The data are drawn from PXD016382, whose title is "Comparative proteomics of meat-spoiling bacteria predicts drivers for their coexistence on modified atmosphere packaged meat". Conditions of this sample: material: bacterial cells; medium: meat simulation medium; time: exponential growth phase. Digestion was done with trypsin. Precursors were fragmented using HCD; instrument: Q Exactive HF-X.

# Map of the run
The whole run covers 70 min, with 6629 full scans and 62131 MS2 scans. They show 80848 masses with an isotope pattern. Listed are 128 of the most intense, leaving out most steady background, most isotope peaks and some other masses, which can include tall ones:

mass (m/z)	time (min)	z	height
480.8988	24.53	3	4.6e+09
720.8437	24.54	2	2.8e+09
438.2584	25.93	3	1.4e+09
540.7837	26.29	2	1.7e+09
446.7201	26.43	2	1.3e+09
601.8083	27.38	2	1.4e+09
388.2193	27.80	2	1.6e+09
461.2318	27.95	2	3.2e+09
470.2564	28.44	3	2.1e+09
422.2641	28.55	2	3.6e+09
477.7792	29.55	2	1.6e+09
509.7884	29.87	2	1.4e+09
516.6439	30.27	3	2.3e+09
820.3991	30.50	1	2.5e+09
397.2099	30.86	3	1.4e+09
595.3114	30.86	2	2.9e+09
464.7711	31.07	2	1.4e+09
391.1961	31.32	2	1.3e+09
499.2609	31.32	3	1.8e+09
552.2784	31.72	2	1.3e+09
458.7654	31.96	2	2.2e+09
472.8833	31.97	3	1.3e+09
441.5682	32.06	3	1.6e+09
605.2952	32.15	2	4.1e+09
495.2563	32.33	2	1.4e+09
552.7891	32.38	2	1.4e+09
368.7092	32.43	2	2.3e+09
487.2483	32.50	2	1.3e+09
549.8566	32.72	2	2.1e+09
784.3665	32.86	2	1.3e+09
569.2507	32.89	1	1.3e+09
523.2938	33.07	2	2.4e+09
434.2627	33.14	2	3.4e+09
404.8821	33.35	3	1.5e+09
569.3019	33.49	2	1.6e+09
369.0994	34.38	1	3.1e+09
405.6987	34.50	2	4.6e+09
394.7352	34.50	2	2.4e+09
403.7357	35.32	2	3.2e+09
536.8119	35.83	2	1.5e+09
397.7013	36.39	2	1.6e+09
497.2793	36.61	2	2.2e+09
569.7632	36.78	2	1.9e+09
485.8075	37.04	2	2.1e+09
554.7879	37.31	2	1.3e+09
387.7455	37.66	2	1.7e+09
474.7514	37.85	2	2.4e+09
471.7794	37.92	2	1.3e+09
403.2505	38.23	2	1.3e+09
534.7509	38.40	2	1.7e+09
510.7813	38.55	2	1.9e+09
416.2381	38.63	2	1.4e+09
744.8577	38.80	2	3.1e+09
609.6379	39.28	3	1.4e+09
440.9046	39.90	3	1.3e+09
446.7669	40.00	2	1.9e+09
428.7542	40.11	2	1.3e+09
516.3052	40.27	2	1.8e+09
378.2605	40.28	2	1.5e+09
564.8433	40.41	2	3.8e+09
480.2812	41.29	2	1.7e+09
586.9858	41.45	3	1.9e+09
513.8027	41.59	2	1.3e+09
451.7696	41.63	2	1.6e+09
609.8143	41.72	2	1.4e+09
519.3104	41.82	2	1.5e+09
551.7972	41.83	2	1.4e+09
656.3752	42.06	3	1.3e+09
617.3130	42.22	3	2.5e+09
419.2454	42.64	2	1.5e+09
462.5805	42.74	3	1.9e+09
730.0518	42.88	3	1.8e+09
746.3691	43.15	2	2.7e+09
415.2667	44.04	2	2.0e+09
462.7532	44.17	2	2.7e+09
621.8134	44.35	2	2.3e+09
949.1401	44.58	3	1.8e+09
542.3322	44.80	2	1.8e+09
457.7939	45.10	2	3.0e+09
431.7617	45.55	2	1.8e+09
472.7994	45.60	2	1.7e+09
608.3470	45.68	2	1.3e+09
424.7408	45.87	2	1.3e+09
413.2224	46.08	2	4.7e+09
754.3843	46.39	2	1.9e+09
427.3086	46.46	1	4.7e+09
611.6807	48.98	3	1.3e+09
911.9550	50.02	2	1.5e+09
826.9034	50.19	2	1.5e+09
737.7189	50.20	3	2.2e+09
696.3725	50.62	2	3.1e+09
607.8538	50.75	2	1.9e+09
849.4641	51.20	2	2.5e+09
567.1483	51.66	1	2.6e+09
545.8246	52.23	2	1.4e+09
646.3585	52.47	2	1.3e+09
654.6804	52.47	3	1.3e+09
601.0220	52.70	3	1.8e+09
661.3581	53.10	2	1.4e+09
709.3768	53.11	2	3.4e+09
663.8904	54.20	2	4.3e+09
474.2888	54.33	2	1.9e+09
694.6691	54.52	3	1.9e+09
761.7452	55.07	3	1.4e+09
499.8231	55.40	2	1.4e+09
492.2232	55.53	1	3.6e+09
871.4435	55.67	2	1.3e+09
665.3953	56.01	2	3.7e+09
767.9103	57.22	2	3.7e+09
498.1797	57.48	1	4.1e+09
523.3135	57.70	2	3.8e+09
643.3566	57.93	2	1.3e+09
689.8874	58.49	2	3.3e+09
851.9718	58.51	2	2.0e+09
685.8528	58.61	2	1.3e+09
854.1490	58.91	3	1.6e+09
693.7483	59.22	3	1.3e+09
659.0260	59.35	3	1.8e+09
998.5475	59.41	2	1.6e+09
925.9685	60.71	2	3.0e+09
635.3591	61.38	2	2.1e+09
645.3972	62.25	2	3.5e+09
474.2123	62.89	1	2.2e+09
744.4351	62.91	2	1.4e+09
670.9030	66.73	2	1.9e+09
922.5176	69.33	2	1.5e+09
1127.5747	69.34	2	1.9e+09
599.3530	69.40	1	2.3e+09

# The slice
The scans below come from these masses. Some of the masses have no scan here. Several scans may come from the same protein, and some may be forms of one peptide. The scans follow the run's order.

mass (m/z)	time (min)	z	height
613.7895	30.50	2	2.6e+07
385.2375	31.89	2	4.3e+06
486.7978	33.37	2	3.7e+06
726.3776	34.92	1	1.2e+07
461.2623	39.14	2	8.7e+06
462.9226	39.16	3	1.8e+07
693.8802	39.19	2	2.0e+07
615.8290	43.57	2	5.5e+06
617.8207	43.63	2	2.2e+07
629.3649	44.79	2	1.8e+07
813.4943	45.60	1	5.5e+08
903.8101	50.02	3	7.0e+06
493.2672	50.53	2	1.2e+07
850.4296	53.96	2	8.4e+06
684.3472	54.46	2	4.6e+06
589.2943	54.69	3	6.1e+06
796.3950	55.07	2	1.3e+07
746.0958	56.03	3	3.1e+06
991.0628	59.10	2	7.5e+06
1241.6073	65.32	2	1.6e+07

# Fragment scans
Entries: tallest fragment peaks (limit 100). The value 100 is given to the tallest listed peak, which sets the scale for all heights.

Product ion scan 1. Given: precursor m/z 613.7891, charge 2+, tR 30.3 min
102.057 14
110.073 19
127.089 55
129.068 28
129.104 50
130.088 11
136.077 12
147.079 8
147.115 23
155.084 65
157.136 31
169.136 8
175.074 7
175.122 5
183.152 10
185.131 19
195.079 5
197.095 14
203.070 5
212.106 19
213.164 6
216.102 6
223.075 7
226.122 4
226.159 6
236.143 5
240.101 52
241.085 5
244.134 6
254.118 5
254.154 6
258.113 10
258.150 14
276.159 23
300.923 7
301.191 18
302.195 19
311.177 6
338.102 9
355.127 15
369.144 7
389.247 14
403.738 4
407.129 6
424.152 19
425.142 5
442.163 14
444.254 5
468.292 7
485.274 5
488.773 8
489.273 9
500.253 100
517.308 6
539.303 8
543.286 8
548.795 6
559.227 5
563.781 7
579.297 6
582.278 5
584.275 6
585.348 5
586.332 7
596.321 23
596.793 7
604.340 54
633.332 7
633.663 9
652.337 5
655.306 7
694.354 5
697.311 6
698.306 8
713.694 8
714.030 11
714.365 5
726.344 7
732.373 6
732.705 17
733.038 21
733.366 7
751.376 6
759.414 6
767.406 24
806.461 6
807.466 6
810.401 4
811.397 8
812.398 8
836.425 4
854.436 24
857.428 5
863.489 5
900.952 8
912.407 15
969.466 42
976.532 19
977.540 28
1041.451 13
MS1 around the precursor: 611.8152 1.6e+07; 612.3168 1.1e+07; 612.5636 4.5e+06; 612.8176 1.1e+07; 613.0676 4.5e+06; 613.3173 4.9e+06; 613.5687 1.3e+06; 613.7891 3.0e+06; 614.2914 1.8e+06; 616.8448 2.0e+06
Annotated peaks:
| m/z | ion |
|---|---|
| 147.12 | y1 |
| 276.16 | y2 |
| 389.25 | y3 |
| 517.31 | y4 |
| 604.34 | y5 |
| 767.41 | y6 |
| 854.44 | y7 |
| 969.47 | y8 |
| 258.11 | b2 |
| 129.10 | y1-H2O |
| 130.09 | y1-NH3 |
| 258.15 | y2-H2O |
| 586.33 | y5-H2O |
| 836.43 | y7-H2O |
| 240.10 | b2-H2O |
| 241.09 | b2-NH3 |
| 355.13 | b3-H2O |
| 442.16 | b4-H2O |
| 102.06 | a1 |
| 136.08 | imm. Y |
ID: EQDSYSQIEK
Match probability: 0.99
Source protein: Amino acid ABC transporter substrate-binding protein (RAK27_16340, A0AAW9JXA4)

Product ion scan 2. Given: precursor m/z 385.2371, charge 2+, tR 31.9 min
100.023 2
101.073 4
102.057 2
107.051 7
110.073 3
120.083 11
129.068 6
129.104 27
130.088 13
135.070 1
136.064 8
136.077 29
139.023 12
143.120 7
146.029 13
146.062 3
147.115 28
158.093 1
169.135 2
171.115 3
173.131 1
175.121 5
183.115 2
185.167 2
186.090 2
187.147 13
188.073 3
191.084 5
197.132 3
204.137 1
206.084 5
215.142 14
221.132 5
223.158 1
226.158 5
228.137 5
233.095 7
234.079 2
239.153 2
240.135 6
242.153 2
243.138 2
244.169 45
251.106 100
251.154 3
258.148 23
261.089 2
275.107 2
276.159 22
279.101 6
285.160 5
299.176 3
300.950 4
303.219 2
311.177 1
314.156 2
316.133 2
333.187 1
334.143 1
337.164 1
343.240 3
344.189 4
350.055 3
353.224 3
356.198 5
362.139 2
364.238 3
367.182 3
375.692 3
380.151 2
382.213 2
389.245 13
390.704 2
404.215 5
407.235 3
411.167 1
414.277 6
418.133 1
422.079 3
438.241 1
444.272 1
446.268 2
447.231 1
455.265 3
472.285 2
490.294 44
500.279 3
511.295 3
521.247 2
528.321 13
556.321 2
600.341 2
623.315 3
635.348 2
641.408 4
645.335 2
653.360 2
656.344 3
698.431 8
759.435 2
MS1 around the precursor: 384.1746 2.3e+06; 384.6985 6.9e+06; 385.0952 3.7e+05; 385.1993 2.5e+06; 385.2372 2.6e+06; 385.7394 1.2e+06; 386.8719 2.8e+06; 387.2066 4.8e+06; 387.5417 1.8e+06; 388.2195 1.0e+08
Annotated peaks:
| m/z | ion |
|---|---|
| 147.12 | y1 |
| 244.17 | y2 |
| 343.24 | y3 |
| 414.28 | y4 |
| 528.32 | y5 |
| 641.41 | y6 |
| 698.43 | y7 |
| 129.07 | b2 |
| 242.15 | b3 |
| 356.20 | b4 |
| 129.10 | y1-H2O |
| 130.09 | y1-NH3 |
| 226.16 | y2-H2O |
| 511.30 | y5-NH3 |
| 101.07 | a2 |
| 285.16 | int(GLN) |
| 299.18 | int(LNA) |
| 382.21 | int(NAVP) |
ID: AGLNAVPK
Match probability: 0.99
Source protein: Amino acid ABC transporter permease (RAK27_00110, A0AAW9JKZ7)

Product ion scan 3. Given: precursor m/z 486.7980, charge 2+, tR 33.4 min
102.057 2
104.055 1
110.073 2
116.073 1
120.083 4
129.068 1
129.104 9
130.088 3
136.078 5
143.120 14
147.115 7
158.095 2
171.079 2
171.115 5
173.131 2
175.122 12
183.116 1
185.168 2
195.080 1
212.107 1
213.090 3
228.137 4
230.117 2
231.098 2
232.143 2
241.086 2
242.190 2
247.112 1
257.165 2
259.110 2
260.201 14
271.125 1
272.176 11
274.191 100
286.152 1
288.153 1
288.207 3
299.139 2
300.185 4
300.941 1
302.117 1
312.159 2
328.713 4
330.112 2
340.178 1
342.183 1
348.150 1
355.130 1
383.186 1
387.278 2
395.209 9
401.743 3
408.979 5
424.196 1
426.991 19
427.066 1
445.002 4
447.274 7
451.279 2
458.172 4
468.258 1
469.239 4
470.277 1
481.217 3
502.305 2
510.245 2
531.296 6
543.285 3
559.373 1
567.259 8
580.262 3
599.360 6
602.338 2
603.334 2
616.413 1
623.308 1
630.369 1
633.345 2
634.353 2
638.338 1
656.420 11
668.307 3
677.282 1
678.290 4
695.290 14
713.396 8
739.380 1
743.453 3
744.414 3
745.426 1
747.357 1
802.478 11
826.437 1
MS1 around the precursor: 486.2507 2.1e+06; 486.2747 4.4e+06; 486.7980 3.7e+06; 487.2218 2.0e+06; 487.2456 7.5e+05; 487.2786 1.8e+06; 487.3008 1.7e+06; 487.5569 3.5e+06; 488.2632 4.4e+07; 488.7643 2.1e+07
Annotated peaks:
| m/z | ion |
|---|---|
| 147.12 | y1 |
| 260.20 | y2 |
| 616.41 | y5 |
| 802.48 | y7 |
| 401.74 | y7++ |
| 451.28 | y8++ |
| 171.12 | b2 |
| 228.14 | b3 |
| 713.40 | b7 |
| 129.10 | y1-H2O |
| 130.09 | y1-NH3 |
| 242.19 | y2-H2O |
| 143.12 | a2 |
| 102.06 | imm. E |
ID: AVGEKLDLK
Match probability: 0.99
Source protein: Amino acid ABC transporter substrate-binding protein (RAK27_16340, A0AAW9JXA4)
Probably mixed in: MRYEDPTGDYGR/3 at m/z 487.22, with y1 175.12, y2 232.14, b2 288.15, y3 395.21, y5 567.26, b4 580.26, y6 668.31, b5 695.29

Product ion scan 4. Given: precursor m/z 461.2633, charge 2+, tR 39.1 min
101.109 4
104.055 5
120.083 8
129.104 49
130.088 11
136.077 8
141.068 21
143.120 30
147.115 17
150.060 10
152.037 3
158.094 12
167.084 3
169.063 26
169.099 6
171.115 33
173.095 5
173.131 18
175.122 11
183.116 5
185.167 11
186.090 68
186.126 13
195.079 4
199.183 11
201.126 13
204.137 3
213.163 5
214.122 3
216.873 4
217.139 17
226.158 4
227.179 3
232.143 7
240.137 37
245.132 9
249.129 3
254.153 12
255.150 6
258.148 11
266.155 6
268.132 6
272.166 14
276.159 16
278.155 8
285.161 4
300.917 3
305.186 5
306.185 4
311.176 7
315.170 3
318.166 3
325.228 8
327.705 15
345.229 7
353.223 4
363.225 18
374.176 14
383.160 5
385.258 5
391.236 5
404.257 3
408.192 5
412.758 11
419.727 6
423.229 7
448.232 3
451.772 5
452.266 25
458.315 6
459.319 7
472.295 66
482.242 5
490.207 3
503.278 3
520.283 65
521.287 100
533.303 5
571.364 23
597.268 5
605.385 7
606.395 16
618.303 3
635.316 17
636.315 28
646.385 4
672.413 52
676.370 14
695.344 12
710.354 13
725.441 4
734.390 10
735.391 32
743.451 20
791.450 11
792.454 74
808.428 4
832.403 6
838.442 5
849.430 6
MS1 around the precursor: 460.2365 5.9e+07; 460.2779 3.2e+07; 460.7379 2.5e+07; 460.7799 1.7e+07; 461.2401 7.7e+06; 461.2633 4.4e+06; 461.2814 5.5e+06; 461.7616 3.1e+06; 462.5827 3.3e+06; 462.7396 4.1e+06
Annotated peaks:
| m/z | ion |
|---|---|
| 147.12 | y1 |
| 204.14 | y2 |
| 695.34 | y6 |
| 808.43 | y7 |
| 227.18 | b2 |
| 129.10 | y1-H2O |
| 130.09 | y1-NH3 |
| 199.18 | a2 |
| 101.11 | imm. K |
| 120.08 | imm. F |
ID: ILTENFGK
Match probability: 0.50
Source protein: Amino acid ABC transporter substrate-binding protein (RAK27_16340, A0AAW9JXA4), if the peptide is right
Probably mixed in: KGEFLIGR/2 at m/z 460.28, with y1 175.12, b2 186.13, y2 232.14, b3 315.17, y3 345.23, y4 458.32, y5 605.39, y7 791.45

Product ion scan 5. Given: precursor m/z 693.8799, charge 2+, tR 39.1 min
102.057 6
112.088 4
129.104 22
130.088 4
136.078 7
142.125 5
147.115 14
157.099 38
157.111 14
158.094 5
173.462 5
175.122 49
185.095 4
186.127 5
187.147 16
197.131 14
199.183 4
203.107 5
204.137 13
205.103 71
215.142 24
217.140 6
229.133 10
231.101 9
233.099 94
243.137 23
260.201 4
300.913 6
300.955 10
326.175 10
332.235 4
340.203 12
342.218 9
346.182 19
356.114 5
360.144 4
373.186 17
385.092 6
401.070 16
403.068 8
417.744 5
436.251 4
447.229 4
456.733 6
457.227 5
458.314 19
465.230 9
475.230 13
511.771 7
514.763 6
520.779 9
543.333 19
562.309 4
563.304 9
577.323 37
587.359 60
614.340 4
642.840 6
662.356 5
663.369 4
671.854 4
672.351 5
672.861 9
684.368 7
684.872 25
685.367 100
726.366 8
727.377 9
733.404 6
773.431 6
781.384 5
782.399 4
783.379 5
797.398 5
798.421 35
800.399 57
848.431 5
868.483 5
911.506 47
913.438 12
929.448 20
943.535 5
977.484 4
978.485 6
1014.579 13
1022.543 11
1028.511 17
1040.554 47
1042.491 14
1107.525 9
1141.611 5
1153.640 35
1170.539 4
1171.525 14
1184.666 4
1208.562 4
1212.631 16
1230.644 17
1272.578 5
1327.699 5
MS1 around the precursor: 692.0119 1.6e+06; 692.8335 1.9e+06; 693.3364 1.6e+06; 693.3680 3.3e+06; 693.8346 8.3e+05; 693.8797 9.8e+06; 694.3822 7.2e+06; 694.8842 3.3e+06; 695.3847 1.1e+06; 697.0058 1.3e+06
Annotated peaks:
| m/z | ion |
|---|---|
| 175.12 | y1 |
| 458.31 | y4 |
| 587.36 | y5 |
| 773.43 | y7 |
| 943.54 | y9 |
| 1014.58 | y10 |
| 1230.64 | y12 |
| 373.19 | b3 |
| 614.34 | b6 |
| 685.37 | b7 |
| 800.40 | b8 |
| 929.45 | b9 |
| 465.23 | b9++ |
| 1028.51 | b10 |
| 514.76 | b10++ |
| 1141.61 | b11 |
| 1212.63 | b12 |
| 157.11 | y1-H2O |
| 158.09 | y1-NH3 |
| 229.13 | y2-NH3 |
| 342.22 | y3-NH3 |
| 684.37 | y6-H2O |
| 563.30 | y11-H2O++ |
| 782.40 | b8-H2O |
| 783.38 | b8-NH3 |
| 684.87 | parent-H2O++ |
| 102.06 | imm. E |
| 112.09 | imm. R-NH3 |
ID: RSEAAVADEVLAR
Match probability: 0.99
Source protein: Amino acid ABC transporter substrate-binding protein (RAK27_16340, A0AAW9JXA4)

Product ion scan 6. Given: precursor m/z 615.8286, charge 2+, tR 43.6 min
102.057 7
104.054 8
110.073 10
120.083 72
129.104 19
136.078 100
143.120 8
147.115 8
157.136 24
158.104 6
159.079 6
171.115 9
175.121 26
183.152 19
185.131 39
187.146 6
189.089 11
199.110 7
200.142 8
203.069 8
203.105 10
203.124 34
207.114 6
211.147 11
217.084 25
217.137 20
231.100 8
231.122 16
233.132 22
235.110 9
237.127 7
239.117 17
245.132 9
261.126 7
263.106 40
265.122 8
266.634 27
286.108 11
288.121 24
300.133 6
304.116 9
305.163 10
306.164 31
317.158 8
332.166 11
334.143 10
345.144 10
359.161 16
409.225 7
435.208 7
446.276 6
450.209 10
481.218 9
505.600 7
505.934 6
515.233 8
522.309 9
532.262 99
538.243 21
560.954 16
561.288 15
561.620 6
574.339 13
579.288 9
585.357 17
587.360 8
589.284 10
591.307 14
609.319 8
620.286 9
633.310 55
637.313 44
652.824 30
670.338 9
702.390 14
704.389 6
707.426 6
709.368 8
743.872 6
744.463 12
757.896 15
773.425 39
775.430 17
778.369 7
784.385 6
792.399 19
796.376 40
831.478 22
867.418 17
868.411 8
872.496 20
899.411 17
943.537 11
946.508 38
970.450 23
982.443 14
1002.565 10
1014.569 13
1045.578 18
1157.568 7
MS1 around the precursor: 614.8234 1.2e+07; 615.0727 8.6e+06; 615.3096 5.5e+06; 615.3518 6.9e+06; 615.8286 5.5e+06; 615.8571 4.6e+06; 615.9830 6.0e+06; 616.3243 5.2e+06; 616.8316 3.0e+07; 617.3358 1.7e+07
Compared with scan 5, the neutral mass is about 156.10 Da lighter. Shared peaks include scan 5's y1, y5, y7, y9 and y10. Moved by the same mass: scan 5's b3 to 217.08 (b2 here).
Annotated peaks:
| m/z | ion |
|---|---|
| 175.12 | y1 |
| 587.36 | y5 |
| 702.39 | y6 |
| 773.43 | y7 |
| 872.50 | y8 |
| 943.54 | y9 |
| 1014.57 | y10 |
| 217.08 | b2 |
| 288.12 | b3 |
| 359.16 | b4 |
| 189.09 | a2 |
| 102.06 | imm. E |
ID: SEAAVADEVLAR
Match probability: 0.90
Source protein: Amino acid ABC transporter substrate-binding protein (RAK27_16340, A0AAW9JXA4)
Probably mixed in: LAVDSGIQTGLR/2 at m/z 615.35, with b2 185.13, y4 446.28, y5 574.34, y8 831.48, y9 946.51, y10 1045.58

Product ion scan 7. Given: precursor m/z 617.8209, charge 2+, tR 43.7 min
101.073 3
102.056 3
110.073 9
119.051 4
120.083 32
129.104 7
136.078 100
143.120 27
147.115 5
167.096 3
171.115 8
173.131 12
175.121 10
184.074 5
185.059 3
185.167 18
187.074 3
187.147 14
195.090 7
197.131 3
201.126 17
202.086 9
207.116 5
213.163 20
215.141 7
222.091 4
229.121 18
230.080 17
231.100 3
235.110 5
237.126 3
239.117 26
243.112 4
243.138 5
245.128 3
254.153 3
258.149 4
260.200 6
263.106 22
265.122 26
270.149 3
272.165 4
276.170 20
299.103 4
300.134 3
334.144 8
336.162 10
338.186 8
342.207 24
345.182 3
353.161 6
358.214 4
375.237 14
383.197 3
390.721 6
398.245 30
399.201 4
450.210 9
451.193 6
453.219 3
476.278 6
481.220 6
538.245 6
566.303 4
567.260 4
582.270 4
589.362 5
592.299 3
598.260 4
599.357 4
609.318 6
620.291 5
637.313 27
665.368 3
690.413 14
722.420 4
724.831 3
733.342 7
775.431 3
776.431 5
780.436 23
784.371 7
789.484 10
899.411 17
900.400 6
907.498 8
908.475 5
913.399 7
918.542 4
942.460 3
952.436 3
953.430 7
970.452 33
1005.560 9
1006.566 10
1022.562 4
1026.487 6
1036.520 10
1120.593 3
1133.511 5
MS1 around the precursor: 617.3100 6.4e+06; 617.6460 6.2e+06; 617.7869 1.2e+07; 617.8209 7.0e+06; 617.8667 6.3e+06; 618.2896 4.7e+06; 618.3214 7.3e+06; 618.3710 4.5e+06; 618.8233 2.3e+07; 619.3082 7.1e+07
Annotated peaks:
| m/z | ion |
|---|---|
| 147.12 | y1 |
| 260.20 | y2 |
| 476.28 | y4 |
| 589.36 | y5 |
| 690.41 | y6 |
| 789.48 | y7 |
| 1005.56 | y9 |
| 1120.59 | y10 |
| 230.08 | b2 |
| 129.10 | y1-H2O |
| 299.10 | b3-H2O |
| 202.09 | a2 |
| 102.06 | imm. E |
| 1006.57 | y9 13C |
ID: NDSEVTLTDLK
Match probability: 0.90
Source protein: Amino acid ABC transporter substrate-binding protein (RAK27_16340, A0AAW9JXA4)

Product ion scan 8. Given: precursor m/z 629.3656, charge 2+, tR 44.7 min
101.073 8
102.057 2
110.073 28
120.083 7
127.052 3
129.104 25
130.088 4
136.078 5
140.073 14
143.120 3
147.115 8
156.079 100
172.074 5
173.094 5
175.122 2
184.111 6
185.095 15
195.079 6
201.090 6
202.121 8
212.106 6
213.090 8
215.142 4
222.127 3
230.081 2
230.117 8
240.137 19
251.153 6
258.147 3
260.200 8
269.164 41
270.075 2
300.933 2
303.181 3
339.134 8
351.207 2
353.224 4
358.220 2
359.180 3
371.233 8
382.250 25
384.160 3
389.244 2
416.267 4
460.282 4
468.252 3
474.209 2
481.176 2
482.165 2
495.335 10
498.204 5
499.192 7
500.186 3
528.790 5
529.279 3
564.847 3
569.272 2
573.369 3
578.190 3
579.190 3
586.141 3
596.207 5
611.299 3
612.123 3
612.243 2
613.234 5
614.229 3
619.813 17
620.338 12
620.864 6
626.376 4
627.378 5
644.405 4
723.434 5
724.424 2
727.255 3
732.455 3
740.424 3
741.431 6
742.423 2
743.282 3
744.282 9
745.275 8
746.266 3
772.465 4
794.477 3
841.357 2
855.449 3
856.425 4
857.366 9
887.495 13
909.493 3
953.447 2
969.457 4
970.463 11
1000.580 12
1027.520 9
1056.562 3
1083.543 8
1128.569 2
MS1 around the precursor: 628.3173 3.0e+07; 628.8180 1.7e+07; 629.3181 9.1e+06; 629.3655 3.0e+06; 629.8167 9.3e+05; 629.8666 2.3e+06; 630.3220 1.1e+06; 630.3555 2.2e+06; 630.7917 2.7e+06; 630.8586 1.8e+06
Annotated peaks:
| m/z | ion |
|---|---|
| 147.12 | y1 |
| 260.20 | y2 |
| 389.24 | y3 |
| 460.28 | y4 |
| 573.37 | y5 |
| 644.41 | y6 |
| 772.47 | y7 |
| 887.50 | y8 |
| 1000.58 | y9 |
| 564.85 | y10++ |
| 258.15 | b2 |
| 371.23 | b3 |
| 129.10 | y1-H2O |
| 130.09 | y1-NH3 |
| 627.38 | y6-NH3 |
| 240.14 | b2-H2O |
| 353.22 | b3-H2O |
| 468.25 | b4-H2O |
| 102.06 | a1 |
| 101.07 | imm. Q |
ID: EKIDQALAELK
Match probability: 0.99
Source protein: Amino acid ABC transporter substrate-binding protein (RAK27_16340, A0AAW9JXA4)

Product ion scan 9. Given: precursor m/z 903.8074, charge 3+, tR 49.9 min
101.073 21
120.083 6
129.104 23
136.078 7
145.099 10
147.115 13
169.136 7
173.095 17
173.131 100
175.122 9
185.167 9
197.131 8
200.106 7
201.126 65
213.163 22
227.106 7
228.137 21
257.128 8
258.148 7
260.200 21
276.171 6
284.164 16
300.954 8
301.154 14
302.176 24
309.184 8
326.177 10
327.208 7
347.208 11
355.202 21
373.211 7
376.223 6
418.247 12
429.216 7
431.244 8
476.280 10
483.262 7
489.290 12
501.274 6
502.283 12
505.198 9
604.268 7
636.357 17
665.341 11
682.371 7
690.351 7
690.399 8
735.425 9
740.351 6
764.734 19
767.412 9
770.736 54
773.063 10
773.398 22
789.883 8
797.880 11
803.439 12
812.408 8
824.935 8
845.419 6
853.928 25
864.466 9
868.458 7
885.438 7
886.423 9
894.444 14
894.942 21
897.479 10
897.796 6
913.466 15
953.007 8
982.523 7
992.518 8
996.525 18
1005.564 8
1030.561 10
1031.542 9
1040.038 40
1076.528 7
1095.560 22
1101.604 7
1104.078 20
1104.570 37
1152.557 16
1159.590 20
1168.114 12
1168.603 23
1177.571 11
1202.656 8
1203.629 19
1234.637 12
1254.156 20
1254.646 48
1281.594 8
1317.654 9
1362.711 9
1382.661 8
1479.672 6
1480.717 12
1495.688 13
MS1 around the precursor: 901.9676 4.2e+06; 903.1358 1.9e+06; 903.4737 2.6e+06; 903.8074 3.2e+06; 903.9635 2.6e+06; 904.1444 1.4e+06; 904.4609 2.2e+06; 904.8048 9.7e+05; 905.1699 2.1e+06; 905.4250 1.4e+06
Annotated peaks:
| m/z | ion |
|---|---|
| 147.12 | y1 |
| 260.20 | y2 |
| 476.28 | y4 |
| 1005.56 | y9 |
| 1234.64 | y11 |
| 1362.71 | y12 |
| 953.01 | y18++ |
| 996.53 | y19++ |
| 1040.04 | y20++ |
| 1104.08 | y21++ |
| 1168.11 | y22++ |
| 1203.63 | y23++ |
| 1254.16 | y24++ |
| 201.13 | b2 |
| 302.18 | b3 |
| 373.21 | b4 |
| 501.27 | b5 |
| 129.10 | y1-H2O |
| 1031.54 | y20-NH3++ |
| 1095.56 | y21-NH3++ |
| 1159.59 | y22-NH3++ |
| 284.16 | b3-H2O |
| 355.20 | b4-H2O |
| 483.26 | b5-H2O |
| 173.13 | a2 |
| 258.15 | int(SAV) |
| 301.15 | int(TAQ) |
| 429.22 | int(TAQQ) |
| 101.07 | imm. Q |
| 1104.57 | y21++ 13C |
| 1254.65 | y24++ 13C |
ID: TVTAQQSSSAVDAVKNDSEVTLTDLK isolated at M+2
Match probability: 0.98
Source protein: Amino acid ABC transporter substrate-binding protein (RAK27_16340, A0AAW9JXA4)

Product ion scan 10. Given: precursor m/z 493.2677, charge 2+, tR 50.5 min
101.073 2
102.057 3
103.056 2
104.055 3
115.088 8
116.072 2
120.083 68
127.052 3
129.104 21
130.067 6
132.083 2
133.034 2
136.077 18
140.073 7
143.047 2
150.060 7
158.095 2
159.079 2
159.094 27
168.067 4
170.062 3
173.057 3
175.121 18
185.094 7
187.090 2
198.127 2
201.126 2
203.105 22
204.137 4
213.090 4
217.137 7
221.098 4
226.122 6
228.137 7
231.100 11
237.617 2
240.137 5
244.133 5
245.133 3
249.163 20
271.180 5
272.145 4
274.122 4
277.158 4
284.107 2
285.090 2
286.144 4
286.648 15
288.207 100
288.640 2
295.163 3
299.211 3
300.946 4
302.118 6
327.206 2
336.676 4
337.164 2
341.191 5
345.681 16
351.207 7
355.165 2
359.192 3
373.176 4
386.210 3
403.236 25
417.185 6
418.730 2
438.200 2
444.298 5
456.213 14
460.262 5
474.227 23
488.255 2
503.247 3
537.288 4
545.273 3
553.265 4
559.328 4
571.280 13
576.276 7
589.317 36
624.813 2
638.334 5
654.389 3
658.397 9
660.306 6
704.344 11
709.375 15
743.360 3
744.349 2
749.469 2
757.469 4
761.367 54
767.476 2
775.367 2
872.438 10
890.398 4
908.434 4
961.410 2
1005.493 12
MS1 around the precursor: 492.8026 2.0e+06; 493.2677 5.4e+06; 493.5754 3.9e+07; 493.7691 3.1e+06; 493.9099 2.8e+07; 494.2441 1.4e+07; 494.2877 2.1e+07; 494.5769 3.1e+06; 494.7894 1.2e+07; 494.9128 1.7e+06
Annotated peaks:
| m/z | ion |
|---|---|
| 204.14 | y2 |
| 351.21 | y3 |
| 537.29 | y4 |
| 638.33 | y5 |
| 709.38 | y6 |
| 872.44 | y7 |
| 277.16 | b2 |
| 129.10 | y1-H2O |
| 249.16 | a2 |
| 120.08 | imm. F |
| 136.08 | imm. Y |
| 159.09 | imm. W |
ID: IYATWFGK
Match probability: 0.99
Source protein: Amino acid ABC transporter substrate-binding protein (RAK27_16340, A0AAW9JXA4)
Probably mixed in: GGLVVDVGIR/2 at m/z 492.80, with y1 175.12, b3 228.14, y2 288.21, b4 327.21, y4 444.30, y5 559.33, y6 658.40, y7 757.47

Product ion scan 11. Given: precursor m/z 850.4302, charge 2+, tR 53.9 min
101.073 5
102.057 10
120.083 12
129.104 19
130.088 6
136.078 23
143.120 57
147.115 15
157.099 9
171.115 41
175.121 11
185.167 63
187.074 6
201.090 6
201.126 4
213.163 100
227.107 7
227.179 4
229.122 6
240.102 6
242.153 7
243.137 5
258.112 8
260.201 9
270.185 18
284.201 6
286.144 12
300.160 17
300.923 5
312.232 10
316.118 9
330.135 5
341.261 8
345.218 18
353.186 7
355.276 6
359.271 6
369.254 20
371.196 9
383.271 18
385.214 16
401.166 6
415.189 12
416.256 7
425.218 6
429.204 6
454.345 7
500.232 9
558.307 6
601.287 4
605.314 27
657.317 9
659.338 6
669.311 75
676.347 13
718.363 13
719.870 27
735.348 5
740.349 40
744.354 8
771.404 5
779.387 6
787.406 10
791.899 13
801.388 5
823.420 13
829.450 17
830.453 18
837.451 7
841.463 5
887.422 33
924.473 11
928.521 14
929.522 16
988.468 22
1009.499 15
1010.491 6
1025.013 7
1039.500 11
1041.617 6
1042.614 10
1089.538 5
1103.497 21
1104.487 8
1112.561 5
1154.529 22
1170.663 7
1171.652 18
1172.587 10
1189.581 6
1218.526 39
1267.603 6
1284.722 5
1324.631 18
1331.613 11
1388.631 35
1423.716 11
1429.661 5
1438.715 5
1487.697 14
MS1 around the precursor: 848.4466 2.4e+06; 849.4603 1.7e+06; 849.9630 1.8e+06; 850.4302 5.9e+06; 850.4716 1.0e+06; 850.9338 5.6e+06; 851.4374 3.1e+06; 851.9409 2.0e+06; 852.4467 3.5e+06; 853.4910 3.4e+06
Annotated peaks:
| m/z | ion |
|---|---|
| 175.12 | y1 |
| 425.22 | y3 |
| 669.31 | y5 |
| 740.35 | y6 |
| 887.42 | y7 |
| 988.47 | y8 |
| 1103.50 | y9 |
| 1218.53 | y10 |
| 1331.61 | y11 |
| 1388.63 | y12 |
| 1487.70 | y13 |
| 744.35 | y13++ |
| 213.16 | b2 |
| 312.23 | b3 |
| 369.25 | b4 |
| 605.31 | y5-CH4SO |
| 676.35 | y6-CH4SO |
| 823.42 | y7-CH4SO |
| 924.47 | y8-CH4SO |
| 1039.50 | y9-CH4SO |
| 1154.53 | y10-CH4SO |
| 1324.63 | y12-CH4SO |
| 735.35 | y13-H2O++ |
| 185.17 | a2 |
| 341.26 | a4 |
| 270.19 | int(VGL) |
| 385.21 | int(VGLD) |
| 120.08 | imm. F |
| 136.08 | imm. Y |
ID: LVVGLDDTFAPM[+15.9949]SYR
Match probability: 0.99
Source protein: Amino acid ABC transporter substrate-binding protein (RAK27_16340, A0AAW9JXA4)
Probably mixed in: VGEEIEIVGINEAPTK/2 at m/z 849.46, with y1 147.12, b2 157.10, b3 286.14, y3 345.22, b4 415.19, y4 416.26, b6 657.32, y8 829.45, y9 928.52

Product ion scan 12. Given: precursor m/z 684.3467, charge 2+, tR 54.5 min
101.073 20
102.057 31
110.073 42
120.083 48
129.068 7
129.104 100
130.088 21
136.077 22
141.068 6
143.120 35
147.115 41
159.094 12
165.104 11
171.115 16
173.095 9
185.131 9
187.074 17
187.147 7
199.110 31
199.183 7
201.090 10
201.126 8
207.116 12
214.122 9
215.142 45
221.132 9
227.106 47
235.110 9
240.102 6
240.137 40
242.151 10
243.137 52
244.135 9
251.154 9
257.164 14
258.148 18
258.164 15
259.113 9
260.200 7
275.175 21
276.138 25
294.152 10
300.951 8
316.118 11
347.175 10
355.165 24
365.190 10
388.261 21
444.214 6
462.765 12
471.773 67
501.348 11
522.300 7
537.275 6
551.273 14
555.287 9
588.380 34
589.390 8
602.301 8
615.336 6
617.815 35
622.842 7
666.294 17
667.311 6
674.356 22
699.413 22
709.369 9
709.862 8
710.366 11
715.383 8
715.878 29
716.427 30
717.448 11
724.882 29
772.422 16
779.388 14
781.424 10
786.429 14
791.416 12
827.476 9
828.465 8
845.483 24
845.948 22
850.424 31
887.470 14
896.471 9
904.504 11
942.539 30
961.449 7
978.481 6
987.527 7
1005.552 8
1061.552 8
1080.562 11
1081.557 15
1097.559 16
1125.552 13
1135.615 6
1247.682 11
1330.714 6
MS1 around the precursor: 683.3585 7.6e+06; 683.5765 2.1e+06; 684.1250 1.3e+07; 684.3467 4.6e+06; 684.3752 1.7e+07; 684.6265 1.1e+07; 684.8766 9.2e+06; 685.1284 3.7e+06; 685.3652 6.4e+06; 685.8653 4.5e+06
Annotated peaks:
| m/z | ion |
|---|---|
| 147.12 | y1 |
| 294.15 | y2 |
| 365.19 | y3 |
| 551.27 | y4 |
| 666.29 | y5 |
| 779.39 | y6 |
| 850.42 | y7 |
| 978.48 | y8 |
| 1125.55 | y9 |
| 243.14 | b2 |
| 129.10 | y1-H2O |
| 130.09 | y1-NH3 |
| 276.14 | y2-H2O |
| 602.30 | y5-CH4SO |
| 715.38 | y6-CH4SO |
| 786.43 | y7-CH4SO |
| 961.45 | y8-NH3 |
| 1061.55 | y9-CH4SO |
| 215.14 | a2 |
| 101.07 | imm. Q |
| 102.06 | imm. E |
| 120.08 | imm. F |
| 159.09 | imm. W |
ID: LEFQAIDWAM[+15.9949]K
Match probability: 0.95
Source protein: Amino acid ABC transporter substrate-binding protein (RAK27_16340, A0AAW9JXA4)
Probably mixed in: ADEKPENSLLHITIETPEQSLLQK/4 at m/z 684.12, with b2 187.07, y2 275.18, b3 316.12, y3 388.26, b4 444.21, y4 501.35, y5 588.38, y7 845.48, y8 942.54, b10 1097.56

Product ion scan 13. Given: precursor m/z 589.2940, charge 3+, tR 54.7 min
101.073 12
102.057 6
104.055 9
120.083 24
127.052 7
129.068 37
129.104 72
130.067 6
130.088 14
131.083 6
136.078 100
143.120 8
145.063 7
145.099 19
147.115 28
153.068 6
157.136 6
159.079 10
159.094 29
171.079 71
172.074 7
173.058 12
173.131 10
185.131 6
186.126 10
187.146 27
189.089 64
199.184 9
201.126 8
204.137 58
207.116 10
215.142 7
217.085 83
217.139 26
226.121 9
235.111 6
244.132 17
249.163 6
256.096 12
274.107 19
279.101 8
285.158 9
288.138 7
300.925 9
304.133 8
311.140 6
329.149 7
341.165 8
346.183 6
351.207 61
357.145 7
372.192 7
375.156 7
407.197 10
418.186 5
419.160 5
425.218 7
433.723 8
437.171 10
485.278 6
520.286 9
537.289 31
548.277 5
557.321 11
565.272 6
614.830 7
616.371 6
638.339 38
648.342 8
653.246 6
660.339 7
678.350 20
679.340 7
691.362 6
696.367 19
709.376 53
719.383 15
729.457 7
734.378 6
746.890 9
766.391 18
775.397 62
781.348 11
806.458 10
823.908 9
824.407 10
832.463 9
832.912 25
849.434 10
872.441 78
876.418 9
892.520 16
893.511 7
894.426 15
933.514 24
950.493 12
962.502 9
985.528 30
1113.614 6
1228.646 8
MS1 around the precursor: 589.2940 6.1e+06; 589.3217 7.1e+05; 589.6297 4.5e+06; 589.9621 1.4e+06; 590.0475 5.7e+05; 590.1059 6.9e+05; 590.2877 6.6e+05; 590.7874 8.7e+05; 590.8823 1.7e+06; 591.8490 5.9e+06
Against scan 10, the neutral mass is about 780.34 Da heavier. Shared peaks include scan 10's y2, y3, y4, y5, y6 and y7.
Annotated peaks:
| m/z | ion |
|---|---|
| 147.12 | y1 |
| 204.14 | y2 |
| 351.21 | y3 |
| 537.29 | y4 |
| 638.34 | y5 |
| 709.38 | y6 |
| 872.44 | y7 |
| 985.53 | y8 |
| 1113.61 | y9 |
| 557.32 | y9++ |
| 1228.65 | y10 |
| 614.83 | y10++ |
| 696.37 | y11++ |
| 746.89 | y12++ |
| 775.40 | y13++ |
| 832.91 | y14++ |
| 217.09 | b2 |
| 274.11 | b3 |
| 375.16 | b4 |
| 653.25 | b6 |
| 781.35 | b7 |
| 894.43 | b8 |
| 129.10 | y1-H2O |
| 130.09 | y1-NH3 |
| 186.13 | y2-H2O |
| 691.36 | y6-H2O |
| 346.18 | y6-H2O++ |
| 766.39 | y13-H2O++ |
| 823.91 | y14-H2O++ |
| 824.41 | y14-NH3++ |
| 256.10 | b3-H2O |
| 357.15 | b4-H2O |
| 876.42 | b8-H2O |
| 189.09 | a2 |
| 131.08 | int(GT-CO) |
| 145.06 | int(DG-CO) |
| 159.08 | int(GT) |
| 173.06 | int(DG) |
| 207.12 | int(YA-CO) |
| 235.11 | int(YA) |
| 244.13 | int(DK) |
| 279.10 | int(YD) |
| 288.14 | int(TW) |
| 407.20 | int(YDK) |
| 437.17 | int(DGTY) |
| 520.29 | int(YDKI) |
| 120.08 | imm. F |
| 136.08 | imm. Y |
| 159.09 | imm. W |
ID: TDGTYDKIYATWFGK
Match probability: 0.99
Source protein: Amino acid ABC transporter substrate-binding protein (RAK27_16340, A0AAW9JXA4)

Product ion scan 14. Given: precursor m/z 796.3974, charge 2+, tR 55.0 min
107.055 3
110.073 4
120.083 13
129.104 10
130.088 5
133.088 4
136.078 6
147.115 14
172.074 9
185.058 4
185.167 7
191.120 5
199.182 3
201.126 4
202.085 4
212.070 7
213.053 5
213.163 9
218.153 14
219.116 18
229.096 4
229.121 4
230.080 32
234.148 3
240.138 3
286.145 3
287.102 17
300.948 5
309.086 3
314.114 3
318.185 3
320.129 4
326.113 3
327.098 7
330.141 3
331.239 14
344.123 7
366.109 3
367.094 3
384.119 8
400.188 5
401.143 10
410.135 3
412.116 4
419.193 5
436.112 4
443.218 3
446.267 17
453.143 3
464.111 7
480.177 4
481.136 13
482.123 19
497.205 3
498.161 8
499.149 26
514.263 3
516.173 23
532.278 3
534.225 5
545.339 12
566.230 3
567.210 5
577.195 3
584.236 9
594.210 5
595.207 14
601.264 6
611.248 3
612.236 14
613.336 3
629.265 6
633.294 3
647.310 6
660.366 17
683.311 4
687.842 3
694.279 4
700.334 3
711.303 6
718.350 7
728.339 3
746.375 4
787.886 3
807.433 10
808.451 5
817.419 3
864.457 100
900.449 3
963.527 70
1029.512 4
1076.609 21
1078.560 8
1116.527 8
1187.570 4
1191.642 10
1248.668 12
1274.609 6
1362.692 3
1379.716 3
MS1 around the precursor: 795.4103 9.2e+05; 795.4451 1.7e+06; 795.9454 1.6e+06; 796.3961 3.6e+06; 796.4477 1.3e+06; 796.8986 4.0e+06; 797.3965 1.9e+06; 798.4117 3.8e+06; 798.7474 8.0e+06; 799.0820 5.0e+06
Annotated peaks:
| m/z | ion |
|---|---|
| 147.12 | y1 |
| 218.15 | y2 |
| 331.24 | y3 |
| 446.27 | y4 |
| 545.34 | y5 |
| 660.37 | y6 |
| 807.43 | y7 |
| 864.46 | y8 |
| 963.53 | y9 |
| 1076.61 | y10 |
| 1191.64 | y11 |
| 1248.67 | y12 |
| 1362.69 | y13 |
| 230.08 | b2 |
| 344.12 | b3 |
| 401.14 | b4 |
| 516.17 | b5 |
| 629.27 | b6 |
| 728.34 | b7 |
| 129.10 | y1-H2O |
| 130.09 | y1-NH3 |
| 201.13 | y2-NH3 |
| 212.07 | b2-H2O |
| 213.05 | b2-NH3 |
| 326.11 | b3-H2O |
| 327.10 | b3-NH3 |
| 384.12 | b4-NH3 |
| 498.16 | b5-H2O |
| 499.15 | b5-NH3 |
| 611.25 | b6-H2O |
| 612.24 | b6-NH3 |
| 711.30 | b7-NH3 |
| 202.09 | a2 |
| 601.26 | a6 |
| 700.33 | a7 |
| 787.89 | parent-NH3++ |
| 172.07 | int(NG) |
| 185.17 | int(IV-CO) |
| 213.16 | int(IV) |
| 229.10 | int(NN) |
| 229.12 | int(DI) |
| 286.15 | int(GDI) |
| 287.10 | int(NGD) |
| 320.13 | int(GFD) |
| 400.19 | int(NGDI) |
| 443.22 | int(DVDL) |
| 120.08 | imm. F |
ID: DNNGDIVGFDVDLAK
Match probability: 0.99
Source protein: Amino acid ABC transporter substrate-binding protein (RAK27_16340, A0AAW9JXA4)

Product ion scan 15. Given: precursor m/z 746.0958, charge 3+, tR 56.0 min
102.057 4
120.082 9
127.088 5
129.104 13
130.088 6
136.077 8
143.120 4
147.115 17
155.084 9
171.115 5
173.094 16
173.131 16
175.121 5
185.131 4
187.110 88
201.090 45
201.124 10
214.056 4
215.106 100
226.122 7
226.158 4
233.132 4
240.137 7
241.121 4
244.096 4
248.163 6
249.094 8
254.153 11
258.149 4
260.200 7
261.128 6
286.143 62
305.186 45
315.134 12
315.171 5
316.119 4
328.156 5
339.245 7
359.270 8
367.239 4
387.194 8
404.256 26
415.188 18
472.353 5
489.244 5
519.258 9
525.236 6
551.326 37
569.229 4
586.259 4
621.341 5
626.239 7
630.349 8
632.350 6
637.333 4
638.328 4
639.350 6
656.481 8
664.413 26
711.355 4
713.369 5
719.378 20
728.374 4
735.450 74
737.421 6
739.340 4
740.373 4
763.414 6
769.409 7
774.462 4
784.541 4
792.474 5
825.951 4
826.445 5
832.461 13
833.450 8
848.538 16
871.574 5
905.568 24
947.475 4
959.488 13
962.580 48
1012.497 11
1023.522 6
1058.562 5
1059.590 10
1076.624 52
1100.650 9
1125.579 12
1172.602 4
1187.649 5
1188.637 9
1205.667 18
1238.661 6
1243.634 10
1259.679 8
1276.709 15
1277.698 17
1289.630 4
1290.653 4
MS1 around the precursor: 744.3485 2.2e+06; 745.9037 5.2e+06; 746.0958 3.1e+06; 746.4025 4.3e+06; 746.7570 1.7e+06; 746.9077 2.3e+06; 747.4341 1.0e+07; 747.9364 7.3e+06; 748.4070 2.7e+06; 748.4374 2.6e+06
Annotated peaks:
| m/z | ion |
|---|---|
| 147.12 | y1 |
| 260.20 | y2 |
| 359.27 | y3 |
| 472.35 | y4 |
| 656.48 | y6 |
| 784.54 | y7 |
| 871.57 | y8 |
| 1100.65 | y10 |
| 737.42 | y13++ |
| 258.15 | b2 |
| 763.41 | b7 |
| 1023.52 | b9 |
| 129.10 | y1-H2O |
| 130.09 | y1-NH3 |
| 240.14 | b2-H2O |
| 241.12 | b2-NH3 |
| 102.06 | a1 |
| 120.08 | imm. F |
| 136.08 | imm. Y |
ID: EKVAFSTPYLDNSQAIIVLK
Match probability: 0.90
Source protein: Amino acid ABC transporter substrate-binding protein (RAK27_16340, A0AAW9JXA4)
Probably mixed in: TM[+15.9949]ANVTFQNFFR/2 at m/z 746.37, with y1 175.12, b2 249.09, y7 959.49, y8 1058.56, y9 1172.60, y10 1243.63

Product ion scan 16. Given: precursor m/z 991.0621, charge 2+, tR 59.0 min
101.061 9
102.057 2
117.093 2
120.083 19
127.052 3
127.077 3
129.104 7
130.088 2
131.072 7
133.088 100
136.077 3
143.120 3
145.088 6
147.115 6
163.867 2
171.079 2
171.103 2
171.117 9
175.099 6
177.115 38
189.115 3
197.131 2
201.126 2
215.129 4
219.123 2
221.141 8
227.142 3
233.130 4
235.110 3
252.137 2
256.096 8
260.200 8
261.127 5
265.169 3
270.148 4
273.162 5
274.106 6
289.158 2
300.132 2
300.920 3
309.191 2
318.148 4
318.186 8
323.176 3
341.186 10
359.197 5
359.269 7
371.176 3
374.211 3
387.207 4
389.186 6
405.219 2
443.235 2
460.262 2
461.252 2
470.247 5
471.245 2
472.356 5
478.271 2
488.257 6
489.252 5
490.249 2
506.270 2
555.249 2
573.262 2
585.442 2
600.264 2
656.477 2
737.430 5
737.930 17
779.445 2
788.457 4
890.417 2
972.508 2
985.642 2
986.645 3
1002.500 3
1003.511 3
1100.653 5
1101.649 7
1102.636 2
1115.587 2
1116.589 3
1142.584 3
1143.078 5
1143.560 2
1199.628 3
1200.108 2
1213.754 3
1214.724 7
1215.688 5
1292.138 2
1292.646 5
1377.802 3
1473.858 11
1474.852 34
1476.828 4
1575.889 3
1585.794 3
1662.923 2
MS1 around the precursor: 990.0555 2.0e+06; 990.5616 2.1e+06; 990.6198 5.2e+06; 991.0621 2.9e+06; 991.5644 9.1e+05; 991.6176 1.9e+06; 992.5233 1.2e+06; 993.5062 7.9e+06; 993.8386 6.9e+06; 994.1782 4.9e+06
Annotated peaks:
| m/z | ion |
|---|---|
| 147.12 | y1 |
| 260.20 | y2 |
| 359.27 | y3 |
| 472.36 | y4 |
| 585.44 | y5 |
| 656.48 | y6 |
| 1214.72 | y11 |
| 1377.80 | y12 |
| 1474.85 | y13 |
| 737.93 | y13++ |
| 1575.89 | y14 |
| 788.46 | y14++ |
| 1662.92 | y15 |
| 171.12 | b2 |
| 318.19 | b3 |
| 405.22 | b4 |
| 506.27 | b5 |
| 129.10 | y1-H2O |
| 130.09 | y1-NH3 |
| 779.45 | y14-H2O++ |
| 387.21 | b4-H2O |
| 488.26 | b5-H2O |
| 143.12 | a2 |
| 478.27 | a5 |
| 120.08 | imm. F |
| 136.08 | imm. Y |
ID: VAFSTPYLDN[+0.9840]SQAIIVLK isolated at M+1
Match probability: 0.70
Other possibilities: VAFSTPYLDNSQ[+0.9840]AIIVLK isolated at M+1, probability 0.20
Source protein: Amino acid ABC transporter substrate-binding protein (RAK27_16340, A0AAW9JXA4)

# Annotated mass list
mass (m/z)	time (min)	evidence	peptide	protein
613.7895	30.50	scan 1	EQDSYSQIEK	Amino acid ABC transporter substrate-binding protein (A0AAW9JXA4)
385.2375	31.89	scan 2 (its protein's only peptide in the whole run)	AGLNAVPK	Amino acid ABC transporter permease (A0AAW9JKZ7) (rests on one peptide)
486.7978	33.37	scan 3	AVGEKLDLK	Amino acid ABC transporter substrate-binding protein (A0AAW9JXA4)
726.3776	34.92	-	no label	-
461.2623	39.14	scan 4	ILTENFGK (only a guess)	Amino acid ABC transporter substrate-binding protein (A0AAW9JXA4), if the peptide is right
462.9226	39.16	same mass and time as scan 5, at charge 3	RSEAAVADEVLAR	Amino acid ABC transporter substrate-binding protein (A0AAW9JXA4)
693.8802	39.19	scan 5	RSEAAVADEVLAR	Amino acid ABC transporter substrate-binding protein (A0AAW9JXA4)
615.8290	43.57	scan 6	SEAAVADEVLAR	Amino acid ABC transporter substrate-binding protein (A0AAW9JXA4)
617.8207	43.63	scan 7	NDSEVTLTDLK	Amino acid ABC transporter substrate-binding protein (A0AAW9JXA4)
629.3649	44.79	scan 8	EKIDQALAELK	Amino acid ABC transporter substrate-binding protein (A0AAW9JXA4)
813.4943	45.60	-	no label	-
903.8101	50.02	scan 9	TVTAQQSSSAVDAVKNDSEVTLTDLK isolated at M+2	Amino acid ABC transporter substrate-binding protein (A0AAW9JXA4)
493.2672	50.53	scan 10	IYATWFGK	Amino acid ABC transporter substrate-binding protein (A0AAW9JXA4)
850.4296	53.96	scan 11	LVVGLDDTFAPM[+15.9949]SYR	Amino acid ABC transporter substrate-binding protein (A0AAW9JXA4)
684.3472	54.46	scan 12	LEFQAIDWAM[+15.9949]K	Amino acid ABC transporter substrate-binding protein (A0AAW9JXA4)
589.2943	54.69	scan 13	TDGTYDKIYATWFGK	Amino acid ABC transporter substrate-binding protein (A0AAW9JXA4)
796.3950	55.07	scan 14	DNNGDIVGFDVDLAK	Amino acid ABC transporter substrate-binding protein (A0AAW9JXA4)
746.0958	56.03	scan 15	EKVAFSTPYLDNSQAIIVLK	Amino acid ABC transporter substrate-binding protein (A0AAW9JXA4)
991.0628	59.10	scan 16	VAFSTPYLDN[+0.9840]SQAIIVLK isolated at M+1 (uncertain)	Amino acid ABC transporter substrate-binding protein (A0AAW9JXA4)
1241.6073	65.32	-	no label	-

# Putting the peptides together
- Scans 1, 3, 5, 6, 7, 8, 9, 10, 11, 12, 13, 14, 15 and 16: 14 peptides of Amino acid ABC transporter substrate-binding protein (RAK27_16340, A0AAW9JXA4). These scans cover residues 33-42, 46-95, 119-138, 152-177, 198-210 and 246-271 of its 273 residues. Scan 4 may belong here too.